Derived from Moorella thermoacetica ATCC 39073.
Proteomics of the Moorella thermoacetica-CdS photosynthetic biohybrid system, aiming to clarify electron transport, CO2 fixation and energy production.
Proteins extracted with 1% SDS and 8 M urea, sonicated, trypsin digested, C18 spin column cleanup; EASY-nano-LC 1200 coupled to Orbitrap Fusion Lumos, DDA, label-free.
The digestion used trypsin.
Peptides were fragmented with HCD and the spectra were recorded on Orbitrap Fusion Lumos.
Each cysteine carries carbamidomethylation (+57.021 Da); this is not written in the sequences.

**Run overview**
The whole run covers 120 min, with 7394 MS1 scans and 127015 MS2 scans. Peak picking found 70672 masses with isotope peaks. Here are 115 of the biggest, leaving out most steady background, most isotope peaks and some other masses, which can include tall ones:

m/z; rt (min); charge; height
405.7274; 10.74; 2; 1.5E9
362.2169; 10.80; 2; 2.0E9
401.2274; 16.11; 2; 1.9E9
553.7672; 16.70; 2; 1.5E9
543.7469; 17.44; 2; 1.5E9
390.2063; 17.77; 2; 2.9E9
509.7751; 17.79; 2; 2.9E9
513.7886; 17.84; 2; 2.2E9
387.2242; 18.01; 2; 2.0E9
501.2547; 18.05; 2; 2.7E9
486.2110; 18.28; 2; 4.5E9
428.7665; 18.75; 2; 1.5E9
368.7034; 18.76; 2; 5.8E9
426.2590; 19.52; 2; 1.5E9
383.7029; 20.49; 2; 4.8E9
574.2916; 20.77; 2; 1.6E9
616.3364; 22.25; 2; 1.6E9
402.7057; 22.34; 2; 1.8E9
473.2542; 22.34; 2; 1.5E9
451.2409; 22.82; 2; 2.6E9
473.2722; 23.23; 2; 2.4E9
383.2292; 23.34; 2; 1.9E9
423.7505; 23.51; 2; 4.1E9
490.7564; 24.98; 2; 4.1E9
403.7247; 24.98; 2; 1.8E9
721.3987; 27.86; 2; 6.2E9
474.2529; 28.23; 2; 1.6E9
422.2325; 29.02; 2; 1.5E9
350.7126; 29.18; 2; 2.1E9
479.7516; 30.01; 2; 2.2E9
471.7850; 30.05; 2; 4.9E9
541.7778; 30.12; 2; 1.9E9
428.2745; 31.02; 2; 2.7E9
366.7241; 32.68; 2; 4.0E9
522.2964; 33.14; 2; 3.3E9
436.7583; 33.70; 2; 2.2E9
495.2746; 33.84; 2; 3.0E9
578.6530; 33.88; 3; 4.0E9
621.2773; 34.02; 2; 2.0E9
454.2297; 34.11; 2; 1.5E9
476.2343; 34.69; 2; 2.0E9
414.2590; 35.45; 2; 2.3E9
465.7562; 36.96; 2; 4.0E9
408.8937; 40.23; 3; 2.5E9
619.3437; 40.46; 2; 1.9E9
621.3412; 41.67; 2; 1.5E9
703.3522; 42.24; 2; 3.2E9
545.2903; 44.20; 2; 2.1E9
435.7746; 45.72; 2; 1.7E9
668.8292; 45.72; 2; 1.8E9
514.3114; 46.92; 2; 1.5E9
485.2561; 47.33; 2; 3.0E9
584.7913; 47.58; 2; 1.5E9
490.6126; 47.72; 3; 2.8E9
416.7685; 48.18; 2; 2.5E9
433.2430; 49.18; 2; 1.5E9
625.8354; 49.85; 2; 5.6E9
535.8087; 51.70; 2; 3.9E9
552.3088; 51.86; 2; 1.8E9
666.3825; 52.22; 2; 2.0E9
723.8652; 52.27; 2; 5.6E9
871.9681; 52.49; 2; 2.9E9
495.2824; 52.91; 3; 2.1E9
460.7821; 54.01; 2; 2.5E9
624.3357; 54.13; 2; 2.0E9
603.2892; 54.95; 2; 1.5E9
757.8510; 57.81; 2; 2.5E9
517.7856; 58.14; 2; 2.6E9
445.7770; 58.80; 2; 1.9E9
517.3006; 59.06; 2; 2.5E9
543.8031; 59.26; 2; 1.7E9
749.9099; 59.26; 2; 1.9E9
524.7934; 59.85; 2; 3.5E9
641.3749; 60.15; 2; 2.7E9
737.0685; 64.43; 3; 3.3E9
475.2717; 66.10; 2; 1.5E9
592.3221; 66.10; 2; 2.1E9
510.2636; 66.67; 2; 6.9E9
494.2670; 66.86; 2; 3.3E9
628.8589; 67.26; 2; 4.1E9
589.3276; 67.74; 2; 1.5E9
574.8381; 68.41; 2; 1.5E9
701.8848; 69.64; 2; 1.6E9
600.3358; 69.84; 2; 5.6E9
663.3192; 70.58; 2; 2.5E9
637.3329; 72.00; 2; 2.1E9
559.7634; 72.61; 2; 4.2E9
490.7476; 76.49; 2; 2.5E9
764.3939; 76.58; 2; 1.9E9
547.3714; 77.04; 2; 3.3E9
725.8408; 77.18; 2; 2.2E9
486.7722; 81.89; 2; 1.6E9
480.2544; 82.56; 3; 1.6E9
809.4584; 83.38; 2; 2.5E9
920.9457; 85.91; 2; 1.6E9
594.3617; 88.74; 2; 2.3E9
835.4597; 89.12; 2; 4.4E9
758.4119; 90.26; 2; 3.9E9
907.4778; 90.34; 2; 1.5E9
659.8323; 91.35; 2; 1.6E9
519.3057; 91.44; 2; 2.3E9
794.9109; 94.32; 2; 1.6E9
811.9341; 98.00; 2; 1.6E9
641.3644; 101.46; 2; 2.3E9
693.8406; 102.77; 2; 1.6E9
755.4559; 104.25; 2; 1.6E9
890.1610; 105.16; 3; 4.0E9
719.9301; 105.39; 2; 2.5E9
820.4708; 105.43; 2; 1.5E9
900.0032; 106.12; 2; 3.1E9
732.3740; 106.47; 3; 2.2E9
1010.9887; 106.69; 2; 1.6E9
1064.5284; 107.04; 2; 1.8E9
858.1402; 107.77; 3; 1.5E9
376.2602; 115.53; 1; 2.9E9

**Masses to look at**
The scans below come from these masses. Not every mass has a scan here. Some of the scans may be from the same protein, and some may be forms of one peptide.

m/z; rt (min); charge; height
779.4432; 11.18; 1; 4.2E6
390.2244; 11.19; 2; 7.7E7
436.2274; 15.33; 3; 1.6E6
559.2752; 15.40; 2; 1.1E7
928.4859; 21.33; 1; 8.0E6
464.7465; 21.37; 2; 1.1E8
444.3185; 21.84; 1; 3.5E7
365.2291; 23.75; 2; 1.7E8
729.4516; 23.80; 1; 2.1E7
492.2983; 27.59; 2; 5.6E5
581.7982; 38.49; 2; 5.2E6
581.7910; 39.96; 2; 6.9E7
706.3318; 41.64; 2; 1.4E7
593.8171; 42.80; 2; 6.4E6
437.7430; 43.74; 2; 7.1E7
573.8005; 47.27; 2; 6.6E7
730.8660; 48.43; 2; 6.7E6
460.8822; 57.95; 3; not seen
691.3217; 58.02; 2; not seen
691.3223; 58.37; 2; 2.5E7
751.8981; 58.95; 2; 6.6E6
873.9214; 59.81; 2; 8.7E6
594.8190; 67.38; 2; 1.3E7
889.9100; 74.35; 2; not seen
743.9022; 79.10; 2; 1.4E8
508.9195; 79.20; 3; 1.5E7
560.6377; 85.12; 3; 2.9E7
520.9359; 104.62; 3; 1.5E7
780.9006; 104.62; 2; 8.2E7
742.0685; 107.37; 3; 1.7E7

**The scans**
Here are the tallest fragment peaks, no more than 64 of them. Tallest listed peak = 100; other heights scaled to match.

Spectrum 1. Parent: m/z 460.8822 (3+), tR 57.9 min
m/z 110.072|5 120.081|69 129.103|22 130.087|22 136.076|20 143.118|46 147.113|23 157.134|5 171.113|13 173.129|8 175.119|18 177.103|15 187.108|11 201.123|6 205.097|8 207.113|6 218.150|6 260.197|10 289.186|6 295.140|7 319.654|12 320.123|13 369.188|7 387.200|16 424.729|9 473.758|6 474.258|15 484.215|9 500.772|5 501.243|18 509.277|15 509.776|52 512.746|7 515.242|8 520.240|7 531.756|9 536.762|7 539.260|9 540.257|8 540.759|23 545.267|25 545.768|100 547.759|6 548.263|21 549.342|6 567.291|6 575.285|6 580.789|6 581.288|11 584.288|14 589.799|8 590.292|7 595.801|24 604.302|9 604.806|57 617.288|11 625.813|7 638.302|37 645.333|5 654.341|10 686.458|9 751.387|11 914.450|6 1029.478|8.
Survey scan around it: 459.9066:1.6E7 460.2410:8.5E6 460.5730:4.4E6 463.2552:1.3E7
Identified fragments: 175.119 (y1 +R); 387.200 (y3 +PD); 501.243 (y4 +N); 638.302 (y5 +H); 319.654 (y5^2); 751.387 (y6 +I); 914.450 (y7 +Y); 1029.478 (y8 +D); 515.242 (y8^2); 617.288 (y10^2 +GF); 205.097 (b2 +FG); 369.188 (y3-H2O); 484.215 (y4-NH3); 177.103 (a2); 320.123 (int GFD); 110.072 (imm. H); 120.081 (imm. F); 136.076 (imm. Y)
ID: FGFDYIHNPDR
Assignment confidence: 99%

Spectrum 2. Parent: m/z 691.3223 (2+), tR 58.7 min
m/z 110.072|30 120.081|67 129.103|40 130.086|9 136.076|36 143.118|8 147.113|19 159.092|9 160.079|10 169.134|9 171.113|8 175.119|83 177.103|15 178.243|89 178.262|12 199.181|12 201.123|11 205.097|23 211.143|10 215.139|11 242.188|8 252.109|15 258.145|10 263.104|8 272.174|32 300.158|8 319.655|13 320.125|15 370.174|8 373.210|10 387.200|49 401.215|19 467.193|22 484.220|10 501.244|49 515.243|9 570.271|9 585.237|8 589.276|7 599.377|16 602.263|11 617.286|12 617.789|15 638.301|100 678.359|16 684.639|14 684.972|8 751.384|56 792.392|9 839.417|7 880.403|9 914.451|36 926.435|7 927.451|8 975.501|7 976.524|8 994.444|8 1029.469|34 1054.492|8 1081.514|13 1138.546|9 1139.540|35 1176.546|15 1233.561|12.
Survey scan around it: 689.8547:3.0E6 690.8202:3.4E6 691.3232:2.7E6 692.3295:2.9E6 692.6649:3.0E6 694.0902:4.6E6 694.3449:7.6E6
Identified fragments: 175.119 (y1 +R); 387.200 (y3 +PD); 501.244 (y4 +N); 638.301 (y5 +H); 319.655 (y5^2); 751.384 (y6 +I); 914.451 (y7 +Y); 1029.469 (y8 +D); 515.243 (y8^2); 1176.546 (y9 +F); 1233.561 (y10 +G); 617.286 (y10^2); 205.097 (b2 +FG); 467.193 (b4 +FD); 880.403 (b7 +YIH); 994.444 (b8 +N); 370.174 (y3-NH3); 484.220 (y4-NH3); 177.103 (a2); 252.109 (int HN); 263.104 (int FD); 320.125 (int GFD); 110.072 (imm. H); 120.081 (imm. F); 136.076 (imm. Y); 617.789 (y10^2 iso1)
ID: FGFDYIHNPDR selected as M+1
Assignment confidence: 99%

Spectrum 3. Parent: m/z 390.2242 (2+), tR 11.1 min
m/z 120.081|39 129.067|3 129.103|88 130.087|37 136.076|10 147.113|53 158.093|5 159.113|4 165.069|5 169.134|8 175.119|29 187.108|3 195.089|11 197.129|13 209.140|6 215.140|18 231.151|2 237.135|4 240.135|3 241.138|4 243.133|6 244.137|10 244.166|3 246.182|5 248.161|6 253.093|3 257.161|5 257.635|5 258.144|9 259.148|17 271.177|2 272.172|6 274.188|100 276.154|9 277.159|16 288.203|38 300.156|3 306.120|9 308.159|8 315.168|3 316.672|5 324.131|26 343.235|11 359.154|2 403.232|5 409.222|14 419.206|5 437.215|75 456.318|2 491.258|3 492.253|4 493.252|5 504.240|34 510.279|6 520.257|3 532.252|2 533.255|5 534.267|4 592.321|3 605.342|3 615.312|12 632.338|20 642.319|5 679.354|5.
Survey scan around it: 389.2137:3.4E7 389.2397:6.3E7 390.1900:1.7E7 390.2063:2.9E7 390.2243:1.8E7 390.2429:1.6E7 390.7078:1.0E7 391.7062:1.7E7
Identified fragments: 147.113 (y1 +K); 246.182 (y2 +V); 343.235 (y3 +P); 456.318 (y4 +L); 195.089 (b2 +HG); 324.131 (b3 +E); 437.215 (b4 +L); 534.267 (b5 +P); 129.103 (y1-H2O); 130.087 (y1-NH3); 306.120 (b3-H2O); 419.206 (b4-H2O); 409.222 (a4); 300.156 (int GEL)
ID: HGELPVK
Assignment confidence: 99%

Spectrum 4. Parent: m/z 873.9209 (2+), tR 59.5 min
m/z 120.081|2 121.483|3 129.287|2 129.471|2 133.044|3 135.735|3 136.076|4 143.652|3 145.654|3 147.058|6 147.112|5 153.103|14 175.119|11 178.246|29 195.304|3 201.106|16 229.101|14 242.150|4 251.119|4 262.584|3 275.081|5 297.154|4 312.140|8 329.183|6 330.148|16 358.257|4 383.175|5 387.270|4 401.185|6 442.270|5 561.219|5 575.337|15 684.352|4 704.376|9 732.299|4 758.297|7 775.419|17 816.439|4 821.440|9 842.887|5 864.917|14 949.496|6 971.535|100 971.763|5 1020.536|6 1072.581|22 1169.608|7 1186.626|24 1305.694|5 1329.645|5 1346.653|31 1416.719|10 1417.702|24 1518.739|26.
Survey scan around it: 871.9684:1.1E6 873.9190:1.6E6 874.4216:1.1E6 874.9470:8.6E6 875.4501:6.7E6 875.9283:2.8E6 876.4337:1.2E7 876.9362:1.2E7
Identified fragments: 175.119 (y1 +R); 387.270 (y3 +VI); 575.337 (y5 +GM); 704.376 (y6 +E); 775.419 (y7 +A); 971.535 (y9 +PV); 1072.581 (y10 +T); 1186.626 (y11 +N); 1346.653 (y12 +C); 1417.702 (y13 +A); 1518.739 (y14 +T); 229.101 (b2 +PM); 330.148 (b3 +T); 401.185 (b4 +A); 561.219 (b5 +C); 1169.608 (y11-NH3); 1329.645 (y12-NH3); 312.140 (b3-H2O); 383.175 (b4-H2O); 758.297 (b7-H2O); 201.106 (a2); 864.917 (parent-H2O^2); 275.081 (int CN); 133.044 (imm. C(cam))
ID: PMTACNTPVAEGMVIR
Assignment confidence: 99%

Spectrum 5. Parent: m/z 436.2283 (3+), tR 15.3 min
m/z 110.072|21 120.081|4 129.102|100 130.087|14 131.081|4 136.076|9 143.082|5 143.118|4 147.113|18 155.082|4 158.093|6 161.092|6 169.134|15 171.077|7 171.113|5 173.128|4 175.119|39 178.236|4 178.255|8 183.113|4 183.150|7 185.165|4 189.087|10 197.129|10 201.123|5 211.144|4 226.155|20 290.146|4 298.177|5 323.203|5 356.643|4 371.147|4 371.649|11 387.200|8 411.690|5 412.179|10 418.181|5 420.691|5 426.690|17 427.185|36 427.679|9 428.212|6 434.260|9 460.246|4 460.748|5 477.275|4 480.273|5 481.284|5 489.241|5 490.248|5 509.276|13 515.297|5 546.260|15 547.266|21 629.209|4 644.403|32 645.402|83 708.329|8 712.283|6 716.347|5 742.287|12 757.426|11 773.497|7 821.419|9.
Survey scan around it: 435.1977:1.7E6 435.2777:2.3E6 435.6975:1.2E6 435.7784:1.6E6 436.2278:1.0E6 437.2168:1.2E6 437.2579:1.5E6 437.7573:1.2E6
Identified fragments: 147.113 (y1 +K); 290.146 (y4^2 +EM[Oxidation]R); 708.329 (y5 +E); 821.419 (y6 +I); 460.748 (y7^2 +V); 509.276 (y8^2 +P); 189.087 (b2 +TS); 129.102 (y1-H2O); 130.087 (y1-NH3); 515.297 (y4-CH4SO); 757.426 (y6-CH4SO); 477.275 (y8-CH4SO^2); 171.077 (b2-H2O); 161.092 (a2)
ID: TSTPVIEEM[Oxidation]RK
Assignment confidence: 90%

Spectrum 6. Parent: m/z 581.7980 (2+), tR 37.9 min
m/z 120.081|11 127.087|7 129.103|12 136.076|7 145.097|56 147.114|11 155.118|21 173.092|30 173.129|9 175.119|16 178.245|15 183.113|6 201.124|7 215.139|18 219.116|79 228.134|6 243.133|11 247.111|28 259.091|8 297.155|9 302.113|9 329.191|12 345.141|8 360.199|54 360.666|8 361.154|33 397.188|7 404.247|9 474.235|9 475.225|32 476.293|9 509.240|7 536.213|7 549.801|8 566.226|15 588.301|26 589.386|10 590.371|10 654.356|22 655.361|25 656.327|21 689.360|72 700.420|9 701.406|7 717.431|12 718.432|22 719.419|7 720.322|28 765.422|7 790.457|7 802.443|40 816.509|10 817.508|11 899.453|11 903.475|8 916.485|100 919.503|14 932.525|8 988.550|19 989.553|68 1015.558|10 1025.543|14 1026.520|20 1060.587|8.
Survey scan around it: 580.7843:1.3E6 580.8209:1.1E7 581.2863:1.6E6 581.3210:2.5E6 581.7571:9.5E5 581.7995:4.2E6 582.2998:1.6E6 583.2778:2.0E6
Identified fragments: 175.119 (y1 +R); 360.199 (y3 +GQ); 475.225 (y4 +D); 689.360 (y6 +TI); 802.443 (y7 +L); 916.485 (y8 +N); 1015.558 (y9 +V); 247.111 (b2 +M[Oxidation]V); 361.154 (b3 +N); 474.235 (b4 +L); 899.453 (y8-NH3); 183.113 (b2-CH4SO); 297.155 (b3-CH4SO); 219.116 (a2); 549.801 (parent-CH4SO^2); 215.139 (int LT); 228.134 (int NL)
ID: M[Oxidation]VNLTIDGQR
Assignment confidence: 99%

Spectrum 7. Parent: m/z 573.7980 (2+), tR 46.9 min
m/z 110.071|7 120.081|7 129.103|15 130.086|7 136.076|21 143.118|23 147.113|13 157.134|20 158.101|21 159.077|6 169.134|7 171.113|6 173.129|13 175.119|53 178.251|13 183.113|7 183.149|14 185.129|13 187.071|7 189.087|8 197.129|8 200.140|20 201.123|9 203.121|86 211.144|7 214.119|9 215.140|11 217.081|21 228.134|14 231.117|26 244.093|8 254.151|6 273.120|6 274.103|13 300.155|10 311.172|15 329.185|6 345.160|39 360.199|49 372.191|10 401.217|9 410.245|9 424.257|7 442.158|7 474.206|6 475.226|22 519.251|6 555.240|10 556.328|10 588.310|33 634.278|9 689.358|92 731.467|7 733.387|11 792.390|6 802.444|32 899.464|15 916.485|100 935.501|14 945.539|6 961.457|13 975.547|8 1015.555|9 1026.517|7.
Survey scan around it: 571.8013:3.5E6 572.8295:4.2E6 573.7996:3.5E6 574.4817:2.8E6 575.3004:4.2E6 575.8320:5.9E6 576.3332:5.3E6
Relative to scan 6, this peptide measures about 16.00 Da lighter. Recurring here: that scan's y1, y3, y4, y6, y7, y8 and y9. Shifted by that mass: that scan's b2 to 231.117, b3 to 345.160.
Identified fragments: 175.119 (y1 +R); 360.199 (y3 +GQ); 475.226 (y4 +D); 588.310 (y5 +I); 689.358 (y6 +T); 802.444 (y7 +L); 916.485 (y8 +N); 1015.555 (y9 +V); 231.117 (b2 +MV); 345.160 (b3 +N); 899.464 (y8-NH3); 203.121 (a2); 197.129 (int LT-H2O); 200.140 (int NL-CO); 214.119 (int VN); 215.140 (int LT); 228.134 (int NL); 311.172 (int NLT-H2O); 329.185 (int NLT)
ID: MVNLTIDGQR
Assignment confidence: 90%

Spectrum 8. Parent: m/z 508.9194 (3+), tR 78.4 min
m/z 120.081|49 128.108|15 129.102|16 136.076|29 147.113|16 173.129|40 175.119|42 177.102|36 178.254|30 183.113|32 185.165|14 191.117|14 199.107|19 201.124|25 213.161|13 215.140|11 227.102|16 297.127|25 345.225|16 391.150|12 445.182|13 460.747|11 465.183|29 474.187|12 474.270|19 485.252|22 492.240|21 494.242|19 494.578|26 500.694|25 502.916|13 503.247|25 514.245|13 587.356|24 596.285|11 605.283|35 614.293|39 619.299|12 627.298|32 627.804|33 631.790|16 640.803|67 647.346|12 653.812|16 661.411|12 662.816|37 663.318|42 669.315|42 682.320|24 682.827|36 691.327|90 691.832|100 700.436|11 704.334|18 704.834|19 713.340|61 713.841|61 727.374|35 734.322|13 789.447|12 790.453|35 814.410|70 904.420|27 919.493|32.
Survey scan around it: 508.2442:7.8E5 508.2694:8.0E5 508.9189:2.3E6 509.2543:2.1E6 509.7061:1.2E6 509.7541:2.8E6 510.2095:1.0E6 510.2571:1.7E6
Identified fragments: 175.119 (y1 +R); 345.225 (y3 +VA); 474.270 (y4 +E); 587.356 (y5 +L); 700.436 (y6 +I); 627.298 (y11^2); 662.816 (y12^2 +A); 713.340 (y13^2 +T); 201.124 (b2 +VT); 653.812 (y12-H2O^2); 704.334 (y13-H2O^2); 704.834 (y13-NH3^2); 183.113 (b2-H2O); 173.129 (a2); 502.916 (parent-H2O^3); 503.247 (parent-NH3^3); 627.804 (y11^2 iso1); 663.318 (y12^2 iso1); 713.841 (y13^2 iso1)
ID: VTAPEGMTILEVAR with a calcium ion in place of two protons (+37.947 Da); the site is not settled
Assignment confidence: 90%

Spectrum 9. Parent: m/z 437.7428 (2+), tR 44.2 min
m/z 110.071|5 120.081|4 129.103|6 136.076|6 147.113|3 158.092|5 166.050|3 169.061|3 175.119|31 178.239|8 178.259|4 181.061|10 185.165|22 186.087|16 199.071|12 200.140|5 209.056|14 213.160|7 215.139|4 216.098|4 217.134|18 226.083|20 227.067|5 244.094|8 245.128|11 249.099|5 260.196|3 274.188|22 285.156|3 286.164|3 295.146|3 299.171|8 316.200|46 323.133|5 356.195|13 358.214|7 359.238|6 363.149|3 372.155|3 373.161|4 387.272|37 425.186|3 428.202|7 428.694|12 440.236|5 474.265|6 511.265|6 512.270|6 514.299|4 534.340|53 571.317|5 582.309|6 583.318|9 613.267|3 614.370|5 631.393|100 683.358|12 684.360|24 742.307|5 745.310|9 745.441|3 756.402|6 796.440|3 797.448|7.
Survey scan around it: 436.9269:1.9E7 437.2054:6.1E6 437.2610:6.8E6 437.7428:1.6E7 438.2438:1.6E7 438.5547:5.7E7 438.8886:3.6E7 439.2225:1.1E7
Identified fragments: 175.119 (y1 +R); 274.188 (y2 +V); 387.272 (y3 +I); 534.340 (y4 +F); 631.393 (y5 +P); 316.200 (y5^2); 745.441 (y6 +N); 244.094 (b2 +EN); 158.092 (y1-NH3); 614.370 (y5-NH3); 226.083 (b2-H2O); 227.067 (b2-NH3); 323.133 (b3-H2O); 216.098 (a2); 217.134 (int PF-CO); 245.128 (int PF); 358.214 (int PFI); 120.081 (imm. F)
ID: ENPFIVR
Assignment confidence: 99%
Likely interfering peptide: LVANLITAAGAHR, charge 3, m/z 436.26; its peaks: 213.160 (b2); 440.236 (y4); 582.309 (y6); 683.358 (y7); 796.440 (y8)

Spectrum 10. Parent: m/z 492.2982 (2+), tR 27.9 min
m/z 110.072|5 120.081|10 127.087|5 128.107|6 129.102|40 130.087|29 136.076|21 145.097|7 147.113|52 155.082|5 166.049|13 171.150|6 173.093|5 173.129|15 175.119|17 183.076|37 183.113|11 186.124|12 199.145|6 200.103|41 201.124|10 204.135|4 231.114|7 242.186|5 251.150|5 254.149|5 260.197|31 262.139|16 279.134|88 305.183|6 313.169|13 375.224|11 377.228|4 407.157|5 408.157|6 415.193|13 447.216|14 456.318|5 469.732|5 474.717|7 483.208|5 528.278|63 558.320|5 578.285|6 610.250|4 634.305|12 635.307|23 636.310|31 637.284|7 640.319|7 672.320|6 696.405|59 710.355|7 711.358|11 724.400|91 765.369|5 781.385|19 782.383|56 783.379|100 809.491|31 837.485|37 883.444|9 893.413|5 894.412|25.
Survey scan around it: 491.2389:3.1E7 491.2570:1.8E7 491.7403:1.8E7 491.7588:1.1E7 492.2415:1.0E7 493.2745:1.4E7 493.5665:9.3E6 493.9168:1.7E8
Identified fragments: 147.113 (y1 +K); 260.197 (y2 +L); 456.318 (y4 +PV); 415.193 (b3 +REE); 528.278 (b4 +L); 313.169 (b5^2 +P); 724.400 (b6 +V); 837.485 (b7 +L); 129.102 (y1-H2O); 130.087 (y1-NH3); 242.186 (y2-H2O); 696.405 (a6); 809.491 (a7)
ID: REELPVLK
Assignment confidence: 98%

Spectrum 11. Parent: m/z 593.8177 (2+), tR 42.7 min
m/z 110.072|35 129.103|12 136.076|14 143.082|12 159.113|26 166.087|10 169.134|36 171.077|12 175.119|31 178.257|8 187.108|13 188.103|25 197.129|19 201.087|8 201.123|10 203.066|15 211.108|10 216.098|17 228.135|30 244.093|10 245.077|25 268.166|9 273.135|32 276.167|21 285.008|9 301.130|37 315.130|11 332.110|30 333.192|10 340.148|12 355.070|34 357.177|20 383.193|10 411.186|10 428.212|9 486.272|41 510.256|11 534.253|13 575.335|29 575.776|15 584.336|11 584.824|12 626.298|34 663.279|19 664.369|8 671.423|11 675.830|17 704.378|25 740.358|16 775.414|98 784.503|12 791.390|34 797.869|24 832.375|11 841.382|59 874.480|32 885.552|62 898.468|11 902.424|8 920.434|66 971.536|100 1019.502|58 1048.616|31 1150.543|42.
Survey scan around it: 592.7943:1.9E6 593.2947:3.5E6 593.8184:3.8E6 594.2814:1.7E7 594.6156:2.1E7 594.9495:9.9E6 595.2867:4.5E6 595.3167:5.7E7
Against scan 4, this peptide measures about 560.21 Da lighter. The peaks in common include that scan's y1, y5, y6, y7 and y9.
Identified fragments: 175.119 (y1 +R); 575.335 (y5); 704.378 (y6 +E); 775.414 (y7 +A); 874.480 (y8 +V); 971.536 (y9 +P); 486.272 (y9^2); 216.098 (b2 +NT); 188.103 (a2); 268.166 (int PVA); 357.177 (int VAEG)
ID: NTPVAEGMVIR
Assignment confidence: 99%

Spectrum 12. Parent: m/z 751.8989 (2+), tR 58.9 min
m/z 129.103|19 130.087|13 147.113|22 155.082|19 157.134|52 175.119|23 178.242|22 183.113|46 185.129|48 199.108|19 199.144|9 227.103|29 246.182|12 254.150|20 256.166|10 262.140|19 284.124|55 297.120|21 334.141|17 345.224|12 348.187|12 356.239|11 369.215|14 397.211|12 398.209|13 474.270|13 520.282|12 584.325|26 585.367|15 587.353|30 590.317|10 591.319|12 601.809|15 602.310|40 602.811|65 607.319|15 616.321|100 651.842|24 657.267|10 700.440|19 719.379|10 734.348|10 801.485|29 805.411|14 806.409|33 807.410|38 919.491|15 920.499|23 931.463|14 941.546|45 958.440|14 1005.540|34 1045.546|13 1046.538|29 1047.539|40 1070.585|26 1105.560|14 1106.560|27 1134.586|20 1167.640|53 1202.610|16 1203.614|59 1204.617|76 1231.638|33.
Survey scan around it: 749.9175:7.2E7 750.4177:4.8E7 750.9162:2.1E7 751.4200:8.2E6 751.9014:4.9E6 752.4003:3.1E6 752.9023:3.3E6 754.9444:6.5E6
Compared with scan 8, the neutral mass is about 21.95 Da lighter. Shared peaks include scan 8's y1, y3, y4, y5 and y6. Moved by the same mass, divided by the ion's charge: that scan's y11^2 to 616.321, y12^2 to 651.842.
Identified fragments: 175.119 (y1 +R); 345.224 (y3 +VA); 474.270 (y4 +E); 587.353 (y5 +L); 700.440 (y6 +I); 801.485 (y7 +T); 1005.540 (y9 +GM[Oxidation]); 1134.586 (y10 +E); 1231.638 (y11 +P); 616.321 (y11^2); 651.842 (y12^2 +A); 369.215 (b4); 941.546 (y9-CH4SO); 1070.585 (y10-CH4SO); 1167.640 (y11-CH4SO); 584.325 (y11-CH4SO^2); 607.319 (y11-H2O^2); 183.113 (b2-H2O); 254.150 (b3-H2O); 284.124 (int PEG)
ID: VTAPEGM[Oxidation]TILEVAR
Assignment confidence: 99%

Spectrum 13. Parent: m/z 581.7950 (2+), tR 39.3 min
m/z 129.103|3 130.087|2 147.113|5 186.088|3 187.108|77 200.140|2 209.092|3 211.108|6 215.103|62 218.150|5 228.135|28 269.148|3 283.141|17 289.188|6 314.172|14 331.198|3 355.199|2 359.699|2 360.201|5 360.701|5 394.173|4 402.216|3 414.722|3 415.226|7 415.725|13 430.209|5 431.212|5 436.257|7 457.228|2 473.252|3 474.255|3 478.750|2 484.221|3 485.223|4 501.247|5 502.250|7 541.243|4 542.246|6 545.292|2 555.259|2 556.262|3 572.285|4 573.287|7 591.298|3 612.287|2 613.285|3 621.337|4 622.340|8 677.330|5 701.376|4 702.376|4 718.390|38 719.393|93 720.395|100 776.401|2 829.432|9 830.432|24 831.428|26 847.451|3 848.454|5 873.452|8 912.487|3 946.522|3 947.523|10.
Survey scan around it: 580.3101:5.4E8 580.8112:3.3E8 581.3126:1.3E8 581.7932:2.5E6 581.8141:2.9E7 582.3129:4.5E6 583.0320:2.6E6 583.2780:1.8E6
Identified fragments: 677.330 (y5); 776.401 (y6 +V); 873.452 (y7 +P); 478.750 (y8-H2O^2); 573.287 (parent-NH3^2)
ID: TSTPVIEEMR
Assignment confidence: 45%
Likely interfering peptide: DVVQPGQFAAK, charge 2, m/z 580.31; its peaks: 147.113 (y1); 215.103 (b2); 218.150 (y2); 289.188 (y3); 314.172 (b3); 436.257 (y4); 621.337 (y6); 718.390 (y7)

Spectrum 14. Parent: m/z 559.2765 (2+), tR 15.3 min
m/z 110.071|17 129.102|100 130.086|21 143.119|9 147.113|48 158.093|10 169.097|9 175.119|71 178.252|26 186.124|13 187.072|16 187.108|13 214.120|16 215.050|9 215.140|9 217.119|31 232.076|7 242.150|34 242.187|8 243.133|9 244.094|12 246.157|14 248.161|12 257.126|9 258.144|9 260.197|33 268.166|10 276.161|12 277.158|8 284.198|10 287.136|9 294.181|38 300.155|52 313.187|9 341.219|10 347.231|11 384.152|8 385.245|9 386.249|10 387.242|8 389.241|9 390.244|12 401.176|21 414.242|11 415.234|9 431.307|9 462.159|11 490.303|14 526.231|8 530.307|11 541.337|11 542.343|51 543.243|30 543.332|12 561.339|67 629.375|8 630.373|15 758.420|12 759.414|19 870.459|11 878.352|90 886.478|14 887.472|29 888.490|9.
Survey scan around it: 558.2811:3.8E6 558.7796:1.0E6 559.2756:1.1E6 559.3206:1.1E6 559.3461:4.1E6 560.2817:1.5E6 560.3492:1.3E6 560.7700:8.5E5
Identified fragments: 175.119 (y1 +R); 530.307 (y4 +QVQ); 629.375 (y5 +V); 758.420 (y6 +E); 886.478 (y7 +Q); 232.076 (b2 +AC); 158.093 (y1-NH3)
ID: ACQEVQVQR
Assignment confidence: 85%

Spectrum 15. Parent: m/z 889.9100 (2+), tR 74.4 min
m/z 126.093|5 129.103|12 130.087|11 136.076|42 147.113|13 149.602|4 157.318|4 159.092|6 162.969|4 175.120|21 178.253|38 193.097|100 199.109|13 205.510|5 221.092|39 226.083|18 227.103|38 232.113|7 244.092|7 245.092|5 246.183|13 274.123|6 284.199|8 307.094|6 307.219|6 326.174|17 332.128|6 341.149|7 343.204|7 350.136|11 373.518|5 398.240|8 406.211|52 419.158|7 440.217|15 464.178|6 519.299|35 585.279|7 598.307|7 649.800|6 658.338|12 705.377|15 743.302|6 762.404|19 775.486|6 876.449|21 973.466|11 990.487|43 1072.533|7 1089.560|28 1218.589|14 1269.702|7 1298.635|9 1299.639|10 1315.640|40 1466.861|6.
Identified fragments: 147.113 (y1 +K); 246.183 (y2 +V); 406.211 (y3 +C); 519.299 (y4 +L); 705.377 (y5 +W); 762.404 (y6 +G); 876.449 (y7 +N); 990.487 (y8 +N); 1089.560 (y9 +V); 1218.589 (y10 +E); 1315.640 (y11 +P); 658.338 (y11^2); 221.092 (b2 +GY); 350.136 (b3 +E); 464.178 (b4 +N); 129.103 (y1-H2O); 130.087 (y1-NH3); 973.466 (y8-NH3); 1072.533 (y9-NH3); 1298.635 (y11-NH3); 332.128 (b3-H2O); 193.097 (a2); 199.109 (int PE-CO); 226.083 (int EN-H2O); 227.103 (int PE); 244.092 (int EN); 274.123 (int LC); 326.174 (int PEV); 341.149 (int ENP); 440.217 (int NPEV); 136.076 (imm. Y); 159.092 (imm. W); 1299.639 (y11-NH3 iso1)
ID: GYENPEVNNGWLCVK
Assignment confidence: 99%

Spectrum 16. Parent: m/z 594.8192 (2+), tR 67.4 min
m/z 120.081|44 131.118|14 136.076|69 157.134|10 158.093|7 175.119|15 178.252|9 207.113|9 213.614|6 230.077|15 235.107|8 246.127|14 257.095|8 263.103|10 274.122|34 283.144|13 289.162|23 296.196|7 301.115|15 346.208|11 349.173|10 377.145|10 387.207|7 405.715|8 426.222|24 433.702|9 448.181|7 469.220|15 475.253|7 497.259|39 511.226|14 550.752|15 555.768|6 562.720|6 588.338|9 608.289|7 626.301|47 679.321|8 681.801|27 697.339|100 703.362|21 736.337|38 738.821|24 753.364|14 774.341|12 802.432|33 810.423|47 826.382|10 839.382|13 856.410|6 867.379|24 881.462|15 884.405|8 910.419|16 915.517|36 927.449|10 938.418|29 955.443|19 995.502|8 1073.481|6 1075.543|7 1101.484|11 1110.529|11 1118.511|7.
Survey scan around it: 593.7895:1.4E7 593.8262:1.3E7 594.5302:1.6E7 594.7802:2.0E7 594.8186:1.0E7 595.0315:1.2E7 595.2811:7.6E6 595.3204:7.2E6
Identified fragments: 346.208 (y4); 475.253 (y5 +E); 588.338 (y6 +I); 703.362 (y7 +D); 802.432 (y8 +V); 915.517 (y9 +L); 1075.543 (y10 +C); 274.122 (b2 +LC); 387.207 (b3 +L); 246.127 (a2)
ID: LCLVDIEGAAK
Assignment confidence: 99%

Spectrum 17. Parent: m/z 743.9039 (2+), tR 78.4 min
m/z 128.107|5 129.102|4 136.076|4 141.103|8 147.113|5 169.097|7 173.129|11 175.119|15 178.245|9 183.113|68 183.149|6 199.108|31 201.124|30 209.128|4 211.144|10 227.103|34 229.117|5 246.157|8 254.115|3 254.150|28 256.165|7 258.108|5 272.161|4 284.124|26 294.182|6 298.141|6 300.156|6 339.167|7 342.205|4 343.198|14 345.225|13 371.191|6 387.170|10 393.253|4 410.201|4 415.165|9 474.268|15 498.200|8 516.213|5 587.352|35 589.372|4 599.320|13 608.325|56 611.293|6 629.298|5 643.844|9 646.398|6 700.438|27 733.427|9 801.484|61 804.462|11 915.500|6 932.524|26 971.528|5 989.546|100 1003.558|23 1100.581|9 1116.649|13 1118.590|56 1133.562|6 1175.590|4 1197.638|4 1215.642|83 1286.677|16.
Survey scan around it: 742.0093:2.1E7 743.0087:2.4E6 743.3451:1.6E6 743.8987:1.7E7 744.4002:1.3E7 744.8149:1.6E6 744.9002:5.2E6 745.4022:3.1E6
Relative to scan 12, the neutral mass is about 15.99 Da lighter. Recurring here: that scan's y1, y3, y4, y5, y6 and y7. Moved by the same mass, divided by the ion's charge: that scan's y9 to 989.546, y10 to 1118.590, y11 to 1215.642, y11^2 to 608.325, y12^2 to 643.844.
Identified fragments: 175.119 (y1 +R); 246.157 (y2 +A); 345.225 (y3 +V); 474.268 (y4 +E); 587.352 (y5 +L); 700.438 (y6 +I); 801.484 (y7 +T); 932.524 (y8 +M); 989.546 (y9 +G); 1118.590 (y10 +E); 1215.642 (y11 +P); 608.325 (y11^2); 1286.677 (y12 +A); 643.844 (y12^2); 201.124 (b2 +VT); 272.161 (b3 +A); 915.500 (y8-NH3); 971.528 (y9-H2O); 1100.581 (y10-H2O); 1197.638 (y11-H2O); 599.320 (y11-H2O^2); 183.113 (b2-H2O); 254.150 (b3-H2O); 173.129 (a2); 141.103 (int AP-CO); 169.097 (int AP); 199.108 (int PE-CO); 227.103 (int PE); 229.117 (int EV); 284.124 (int PEG); 298.141 (int APE); 300.156 (int EVA); 342.205 (int LEV); 415.165 (int PEGM); 516.213 (int PEGMT); 629.298 (int PEGMTI)
ID: VTAPEGMTILEVAR
Assignment confidence: 99%
Likely interfering peptide: AADLIAQASGPVVFK, charge 2, m/z 743.92; its peaks: 147.113 (y1); 258.108 (b3); 294.182 (y2); 371.191 (b4); 393.253 (y3); 589.372 (y5); 733.427 (y7); 804.462 (y8); 1003.558 (y10); 1116.649 (y11)

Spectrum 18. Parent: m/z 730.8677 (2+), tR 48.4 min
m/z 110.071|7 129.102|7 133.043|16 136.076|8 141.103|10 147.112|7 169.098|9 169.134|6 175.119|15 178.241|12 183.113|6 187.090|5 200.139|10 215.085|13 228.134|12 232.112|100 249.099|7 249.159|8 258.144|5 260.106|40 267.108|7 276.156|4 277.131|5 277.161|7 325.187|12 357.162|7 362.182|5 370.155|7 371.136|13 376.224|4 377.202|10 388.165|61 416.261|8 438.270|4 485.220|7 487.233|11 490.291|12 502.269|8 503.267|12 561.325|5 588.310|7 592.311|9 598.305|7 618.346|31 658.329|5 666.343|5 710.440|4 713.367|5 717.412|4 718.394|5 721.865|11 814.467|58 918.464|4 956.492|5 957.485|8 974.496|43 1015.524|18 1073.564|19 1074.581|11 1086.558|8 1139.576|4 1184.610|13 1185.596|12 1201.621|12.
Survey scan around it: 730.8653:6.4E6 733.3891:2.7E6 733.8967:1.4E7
Identified fragments: 147.112 (y1 +K); 276.156 (y2 +E); 377.202 (y3 +T); 490.291 (y4 +L); 561.325 (y5 +A); 618.346 (y6 +G); 717.412 (y7 +V); 814.467 (y8 +P); 974.496 (y9 +C); 1073.564 (y10 +V); 1201.621 (y11 +Q); 260.106 (b2 +CV); 388.165 (b3 +Q); 487.233 (b4 +V); 129.102 (y1-H2O); 258.144 (y2-H2O); 956.492 (y9-H2O); 1184.610 (y11-NH3); 592.311 (y11-H2O^2); 370.155 (b3-H2O); 371.136 (b3-NH3); 133.043 (a1); 232.112 (a2); 721.865 (parent-H2O^2); 200.139 (int VQ-CO); 228.134 (int VQ); 325.187 (int PVGA); 357.162 (int VCP); 438.270 (int PVGAL); 485.220 (int QVCP)
ID: CVQVCPVGALTEK
Assignment confidence: 99%

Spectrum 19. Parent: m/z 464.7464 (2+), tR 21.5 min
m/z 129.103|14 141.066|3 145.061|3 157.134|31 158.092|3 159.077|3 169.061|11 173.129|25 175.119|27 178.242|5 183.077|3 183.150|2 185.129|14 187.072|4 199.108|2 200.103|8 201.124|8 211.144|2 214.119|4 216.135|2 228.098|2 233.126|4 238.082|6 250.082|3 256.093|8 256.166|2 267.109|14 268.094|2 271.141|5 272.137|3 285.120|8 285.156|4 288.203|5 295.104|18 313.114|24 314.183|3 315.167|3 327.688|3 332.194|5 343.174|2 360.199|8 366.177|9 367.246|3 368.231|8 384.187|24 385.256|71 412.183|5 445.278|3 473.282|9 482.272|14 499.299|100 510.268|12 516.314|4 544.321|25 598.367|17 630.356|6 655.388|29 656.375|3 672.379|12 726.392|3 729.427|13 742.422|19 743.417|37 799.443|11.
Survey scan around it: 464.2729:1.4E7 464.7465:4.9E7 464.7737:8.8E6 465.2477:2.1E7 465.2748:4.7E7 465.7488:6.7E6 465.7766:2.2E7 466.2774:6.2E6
Identified fragments: 175.119 (y1 +R); 288.203 (y2 +L); 385.256 (y3 +P); 499.299 (y4 +N); 598.367 (y5 +V); 655.388 (y6 +G); 742.422 (y7 +S); 799.443 (y8 +G); 187.072 (b2 +EG); 158.092 (y1-NH3); 367.246 (y3-H2O); 368.231 (y3-NH3); 482.272 (y4-NH3); 169.061 (b2-H2O); 256.093 (b3-H2O); 313.114 (b4-H2O); 412.183 (b5-H2O); 159.077 (a2); 145.061 (int GS); 183.150 (int PL-CO); 211.144 (int PL); 214.119 (int VN); 271.141 (int GVN)
ID: EGSGVNPLR
Assignment confidence: 99%
Likely interfering peptide: AIAQAIANR, charge 2, m/z 464.27; its peaks: 185.129 (b2); 256.166 (b3); 360.199 (y3); 473.282 (y4); 544.321 (y5); 672.379 (y6); 743.417 (y7)

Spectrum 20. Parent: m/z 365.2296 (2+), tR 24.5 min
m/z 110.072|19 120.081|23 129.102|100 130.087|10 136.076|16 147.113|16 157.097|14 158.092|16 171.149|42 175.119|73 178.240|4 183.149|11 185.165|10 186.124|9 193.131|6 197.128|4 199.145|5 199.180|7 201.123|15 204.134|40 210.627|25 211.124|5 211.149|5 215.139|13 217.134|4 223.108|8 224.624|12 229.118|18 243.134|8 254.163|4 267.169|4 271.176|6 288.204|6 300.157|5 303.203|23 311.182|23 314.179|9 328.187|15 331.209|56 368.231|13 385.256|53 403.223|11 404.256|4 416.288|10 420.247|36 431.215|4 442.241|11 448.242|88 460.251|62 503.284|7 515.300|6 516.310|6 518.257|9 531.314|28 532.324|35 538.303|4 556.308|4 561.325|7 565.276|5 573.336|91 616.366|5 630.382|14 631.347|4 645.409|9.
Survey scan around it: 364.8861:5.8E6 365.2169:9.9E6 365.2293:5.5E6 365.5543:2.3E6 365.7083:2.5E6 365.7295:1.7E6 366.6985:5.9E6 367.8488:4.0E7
Identified fragments: 147.113 (y1 +K); 204.134 (y2 +G); 303.203 (y3 +V); 416.288 (y4 +L); 531.314 (y5 +D); 630.382 (y6 +V); 199.145 (b2 +VV); 129.102 (y1-H2O); 130.087 (y1-NH3); 186.124 (y2-H2O); 171.149 (a2)
ID: VVDLVGK
Assignment confidence: 99%
Likely interfering peptide: RPGHIFPLR, charge 3, m/z 364.89; its peaks: 175.119 (y1); 254.163 (b2); 288.204 (y2); 311.182 (b3); 385.256 (y3); 448.242 (b4); 532.324 (y4); 561.325 (b5); 645.409 (y5)

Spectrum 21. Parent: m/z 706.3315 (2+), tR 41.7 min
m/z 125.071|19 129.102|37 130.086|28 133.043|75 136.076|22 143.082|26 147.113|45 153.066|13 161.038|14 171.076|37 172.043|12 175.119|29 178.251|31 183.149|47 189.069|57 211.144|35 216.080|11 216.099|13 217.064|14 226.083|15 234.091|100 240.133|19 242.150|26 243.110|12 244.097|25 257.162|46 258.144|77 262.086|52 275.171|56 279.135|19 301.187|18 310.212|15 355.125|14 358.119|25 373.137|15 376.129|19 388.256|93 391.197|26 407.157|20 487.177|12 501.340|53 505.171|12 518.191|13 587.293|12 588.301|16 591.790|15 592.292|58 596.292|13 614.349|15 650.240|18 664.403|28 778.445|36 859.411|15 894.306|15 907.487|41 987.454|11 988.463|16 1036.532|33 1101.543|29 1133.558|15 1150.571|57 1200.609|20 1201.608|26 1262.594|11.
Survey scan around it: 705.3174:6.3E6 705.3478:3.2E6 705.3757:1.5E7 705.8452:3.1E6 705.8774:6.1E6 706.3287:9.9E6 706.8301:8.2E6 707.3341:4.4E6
Identified fragments: 147.113 (y1 +K); 275.171 (y2 +Q); 388.256 (y3 +L); 501.340 (y4 +L); 664.403 (y5 +Y); 778.445 (y6 +N); 907.487 (y7 +E); 1036.532 (y8 +E); 1150.571 (y9 +N); 262.086 (b2 +CT); 376.129 (b3 +N); 505.171 (b4 +E); 129.102 (y1-H2O); 130.086 (y1-NH3); 257.162 (y2-H2O); 258.144 (y2-NH3); 1133.558 (y9-NH3); 358.119 (b3-H2O); 133.043 (a1); 234.091 (a2); 216.099 (int TN); 242.150 (int LQ); 355.125 (int NEE-H2O); 373.137 (int NEE); 391.197 (int NYL); 407.157 (int ENY); 487.177 (int NEEN); 136.076 (imm. Y)
ID: CTNEENYLLQK
Assignment confidence: 99%

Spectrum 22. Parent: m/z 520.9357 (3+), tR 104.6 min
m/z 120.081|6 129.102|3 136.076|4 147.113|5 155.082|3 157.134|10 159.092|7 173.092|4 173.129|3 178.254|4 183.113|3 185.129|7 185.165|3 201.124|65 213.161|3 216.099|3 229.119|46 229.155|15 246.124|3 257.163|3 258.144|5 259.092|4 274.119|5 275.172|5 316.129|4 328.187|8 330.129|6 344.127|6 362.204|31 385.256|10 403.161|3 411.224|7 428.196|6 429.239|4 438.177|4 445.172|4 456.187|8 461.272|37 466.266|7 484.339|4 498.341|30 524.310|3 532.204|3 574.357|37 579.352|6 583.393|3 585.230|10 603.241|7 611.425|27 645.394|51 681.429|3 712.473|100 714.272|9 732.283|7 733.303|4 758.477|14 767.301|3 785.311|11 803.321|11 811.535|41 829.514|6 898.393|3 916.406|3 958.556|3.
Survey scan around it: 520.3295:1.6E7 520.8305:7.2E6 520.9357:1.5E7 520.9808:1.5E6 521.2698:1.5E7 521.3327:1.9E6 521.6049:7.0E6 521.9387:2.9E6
Identified fragments: 147.113 (y1 +K); 275.172 (y2 +Q); 362.204 (y3 +S); 461.272 (y4 +V); 574.357 (y5 +L); 645.394 (y6 +A); 758.477 (y7 +L); 829.514 (y8 +A); 958.556 (y9 +E); 603.241 (b5); 732.283 (b6 +E); 803.321 (b7 +A); 916.406 (b8 +L); 129.102 (y1-H2O); 257.163 (y2-H2O); 258.144 (y2-NH3); 456.187 (b4-H2O); 585.230 (b5-H2O); 714.272 (b6-H2O); 785.311 (b7-H2O); 898.393 (b8-H2O); 173.092 (a2); 330.129 (int EEA); 403.161 (int SWE); 445.172 (int WEE); 532.204 (int SWEE); 159.092 (imm. W)
ID: EASWEEALALVSQK
Assignment confidence: 99%

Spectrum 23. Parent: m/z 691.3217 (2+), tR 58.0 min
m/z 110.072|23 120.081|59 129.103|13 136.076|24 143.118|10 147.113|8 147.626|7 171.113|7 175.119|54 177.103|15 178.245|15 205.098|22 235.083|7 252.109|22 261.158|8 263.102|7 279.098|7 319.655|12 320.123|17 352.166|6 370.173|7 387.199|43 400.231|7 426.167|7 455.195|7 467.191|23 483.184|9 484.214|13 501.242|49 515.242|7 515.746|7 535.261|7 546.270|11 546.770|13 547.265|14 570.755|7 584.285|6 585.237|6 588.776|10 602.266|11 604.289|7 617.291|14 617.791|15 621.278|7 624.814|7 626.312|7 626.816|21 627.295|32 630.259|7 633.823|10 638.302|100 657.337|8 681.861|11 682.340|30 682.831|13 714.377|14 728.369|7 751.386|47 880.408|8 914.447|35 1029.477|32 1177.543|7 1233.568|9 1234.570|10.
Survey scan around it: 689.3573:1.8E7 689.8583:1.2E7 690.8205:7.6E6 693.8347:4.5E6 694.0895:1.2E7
Identified fragments: 175.119 (y1 +R); 387.199 (y3 +PD); 501.242 (y4 +N); 638.302 (y5 +H); 319.655 (y5^2); 751.386 (y6 +I); 914.447 (y7 +Y); 1029.477 (y8 +D); 515.242 (y8^2); 588.776 (y9^2 +F); 1233.568 (y10 +G); 617.291 (y10^2); 205.098 (b2 +FG); 352.166 (b3 +F); 467.191 (b4 +D); 630.259 (b5 +Y); 880.408 (b7 +IH); 370.173 (y3-NH3); 484.214 (y4-NH3); 621.278 (y5-NH3); 177.103 (a2); 602.266 (a5); 252.109 (int HN); 263.102 (int FD); 279.098 (int DY); 320.123 (int GFD); 426.167 (int FDY); 110.072 (imm. H); 120.081 (imm. F); 136.076 (imm. Y); 515.746 (y8^2 iso1); 617.791 (y10^2 iso1); 1234.570 (y10 iso1)
ID: FGFDYIHNPDR selected as M+1
Assignment confidence: 99%

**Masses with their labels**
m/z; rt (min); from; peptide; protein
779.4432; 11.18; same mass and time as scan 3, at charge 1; HGELPVK; fdhA
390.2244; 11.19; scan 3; HGELPVK; fdhA
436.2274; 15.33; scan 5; TSTPVIEEM[Oxidation]RK; fdhA
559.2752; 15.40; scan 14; ACQEVQVQR; fdhA
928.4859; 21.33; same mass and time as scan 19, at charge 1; EGSGVNPLR; a variant or close relative of fdhA
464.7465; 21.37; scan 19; EGSGVNPLR; a variant or close relative of fdhA
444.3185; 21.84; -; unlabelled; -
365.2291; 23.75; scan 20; VVDLVGK; fdhA
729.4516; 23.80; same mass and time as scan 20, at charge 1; VVDLVGK; fdhA
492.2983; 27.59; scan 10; REELPVLK; fdhA
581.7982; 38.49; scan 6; M[Oxidation]VNLTIDGQR; fdhA
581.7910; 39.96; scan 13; TSTPVIEEMR (only a guess); fdhA, if the peptide is right
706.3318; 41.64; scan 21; CTNEENYLLQK; fdhA
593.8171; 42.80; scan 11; NTPVAEGMVIR; fdhA
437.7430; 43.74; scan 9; ENPFIVR; fdhA
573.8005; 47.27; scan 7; MVNLTIDGQR; fdhA
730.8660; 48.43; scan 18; CVQVCPVGALTEK; fdhA
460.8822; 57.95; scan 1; FGFDYIHNPDR; fdhA
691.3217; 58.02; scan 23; FGFDYIHNPDR selected as M+1; fdhA
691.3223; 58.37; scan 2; FGFDYIHNPDR selected as M+1; fdhA
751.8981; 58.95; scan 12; VTAPEGM[Oxidation]TILEVAR; fdhA
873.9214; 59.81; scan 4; PMTACNTPVAEGMVIR; fdhA
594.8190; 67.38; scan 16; LCLVDIEGAAK; fdhA
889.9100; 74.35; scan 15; GYENPEVNNGWLCVK; fdhA
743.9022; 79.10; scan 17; VTAPEGMTILEVAR; fdhA
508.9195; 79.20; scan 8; VTAPEGMTILEVAR with a calcium ion in place of two protons (+37.947 Da) (unlocalised); fdhA
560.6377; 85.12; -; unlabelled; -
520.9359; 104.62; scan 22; EASWEEALALVSQK; fdhA
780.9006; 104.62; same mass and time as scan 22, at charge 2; EASWEEALALVSQK; fdhA
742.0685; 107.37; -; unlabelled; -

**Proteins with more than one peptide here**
- Scans 1, 2, 3, 4, 5, 6, 7, 8, 9, 10, 11, 12, 14, 15, 16, 17, 18, 19, 20, 21, 22 and 23: 17 peptides of NADP(+)-dependent formate dehydrogenase subunit alpha (fdhA, P77908) or of its close relatives. Scan 13 may belong here too.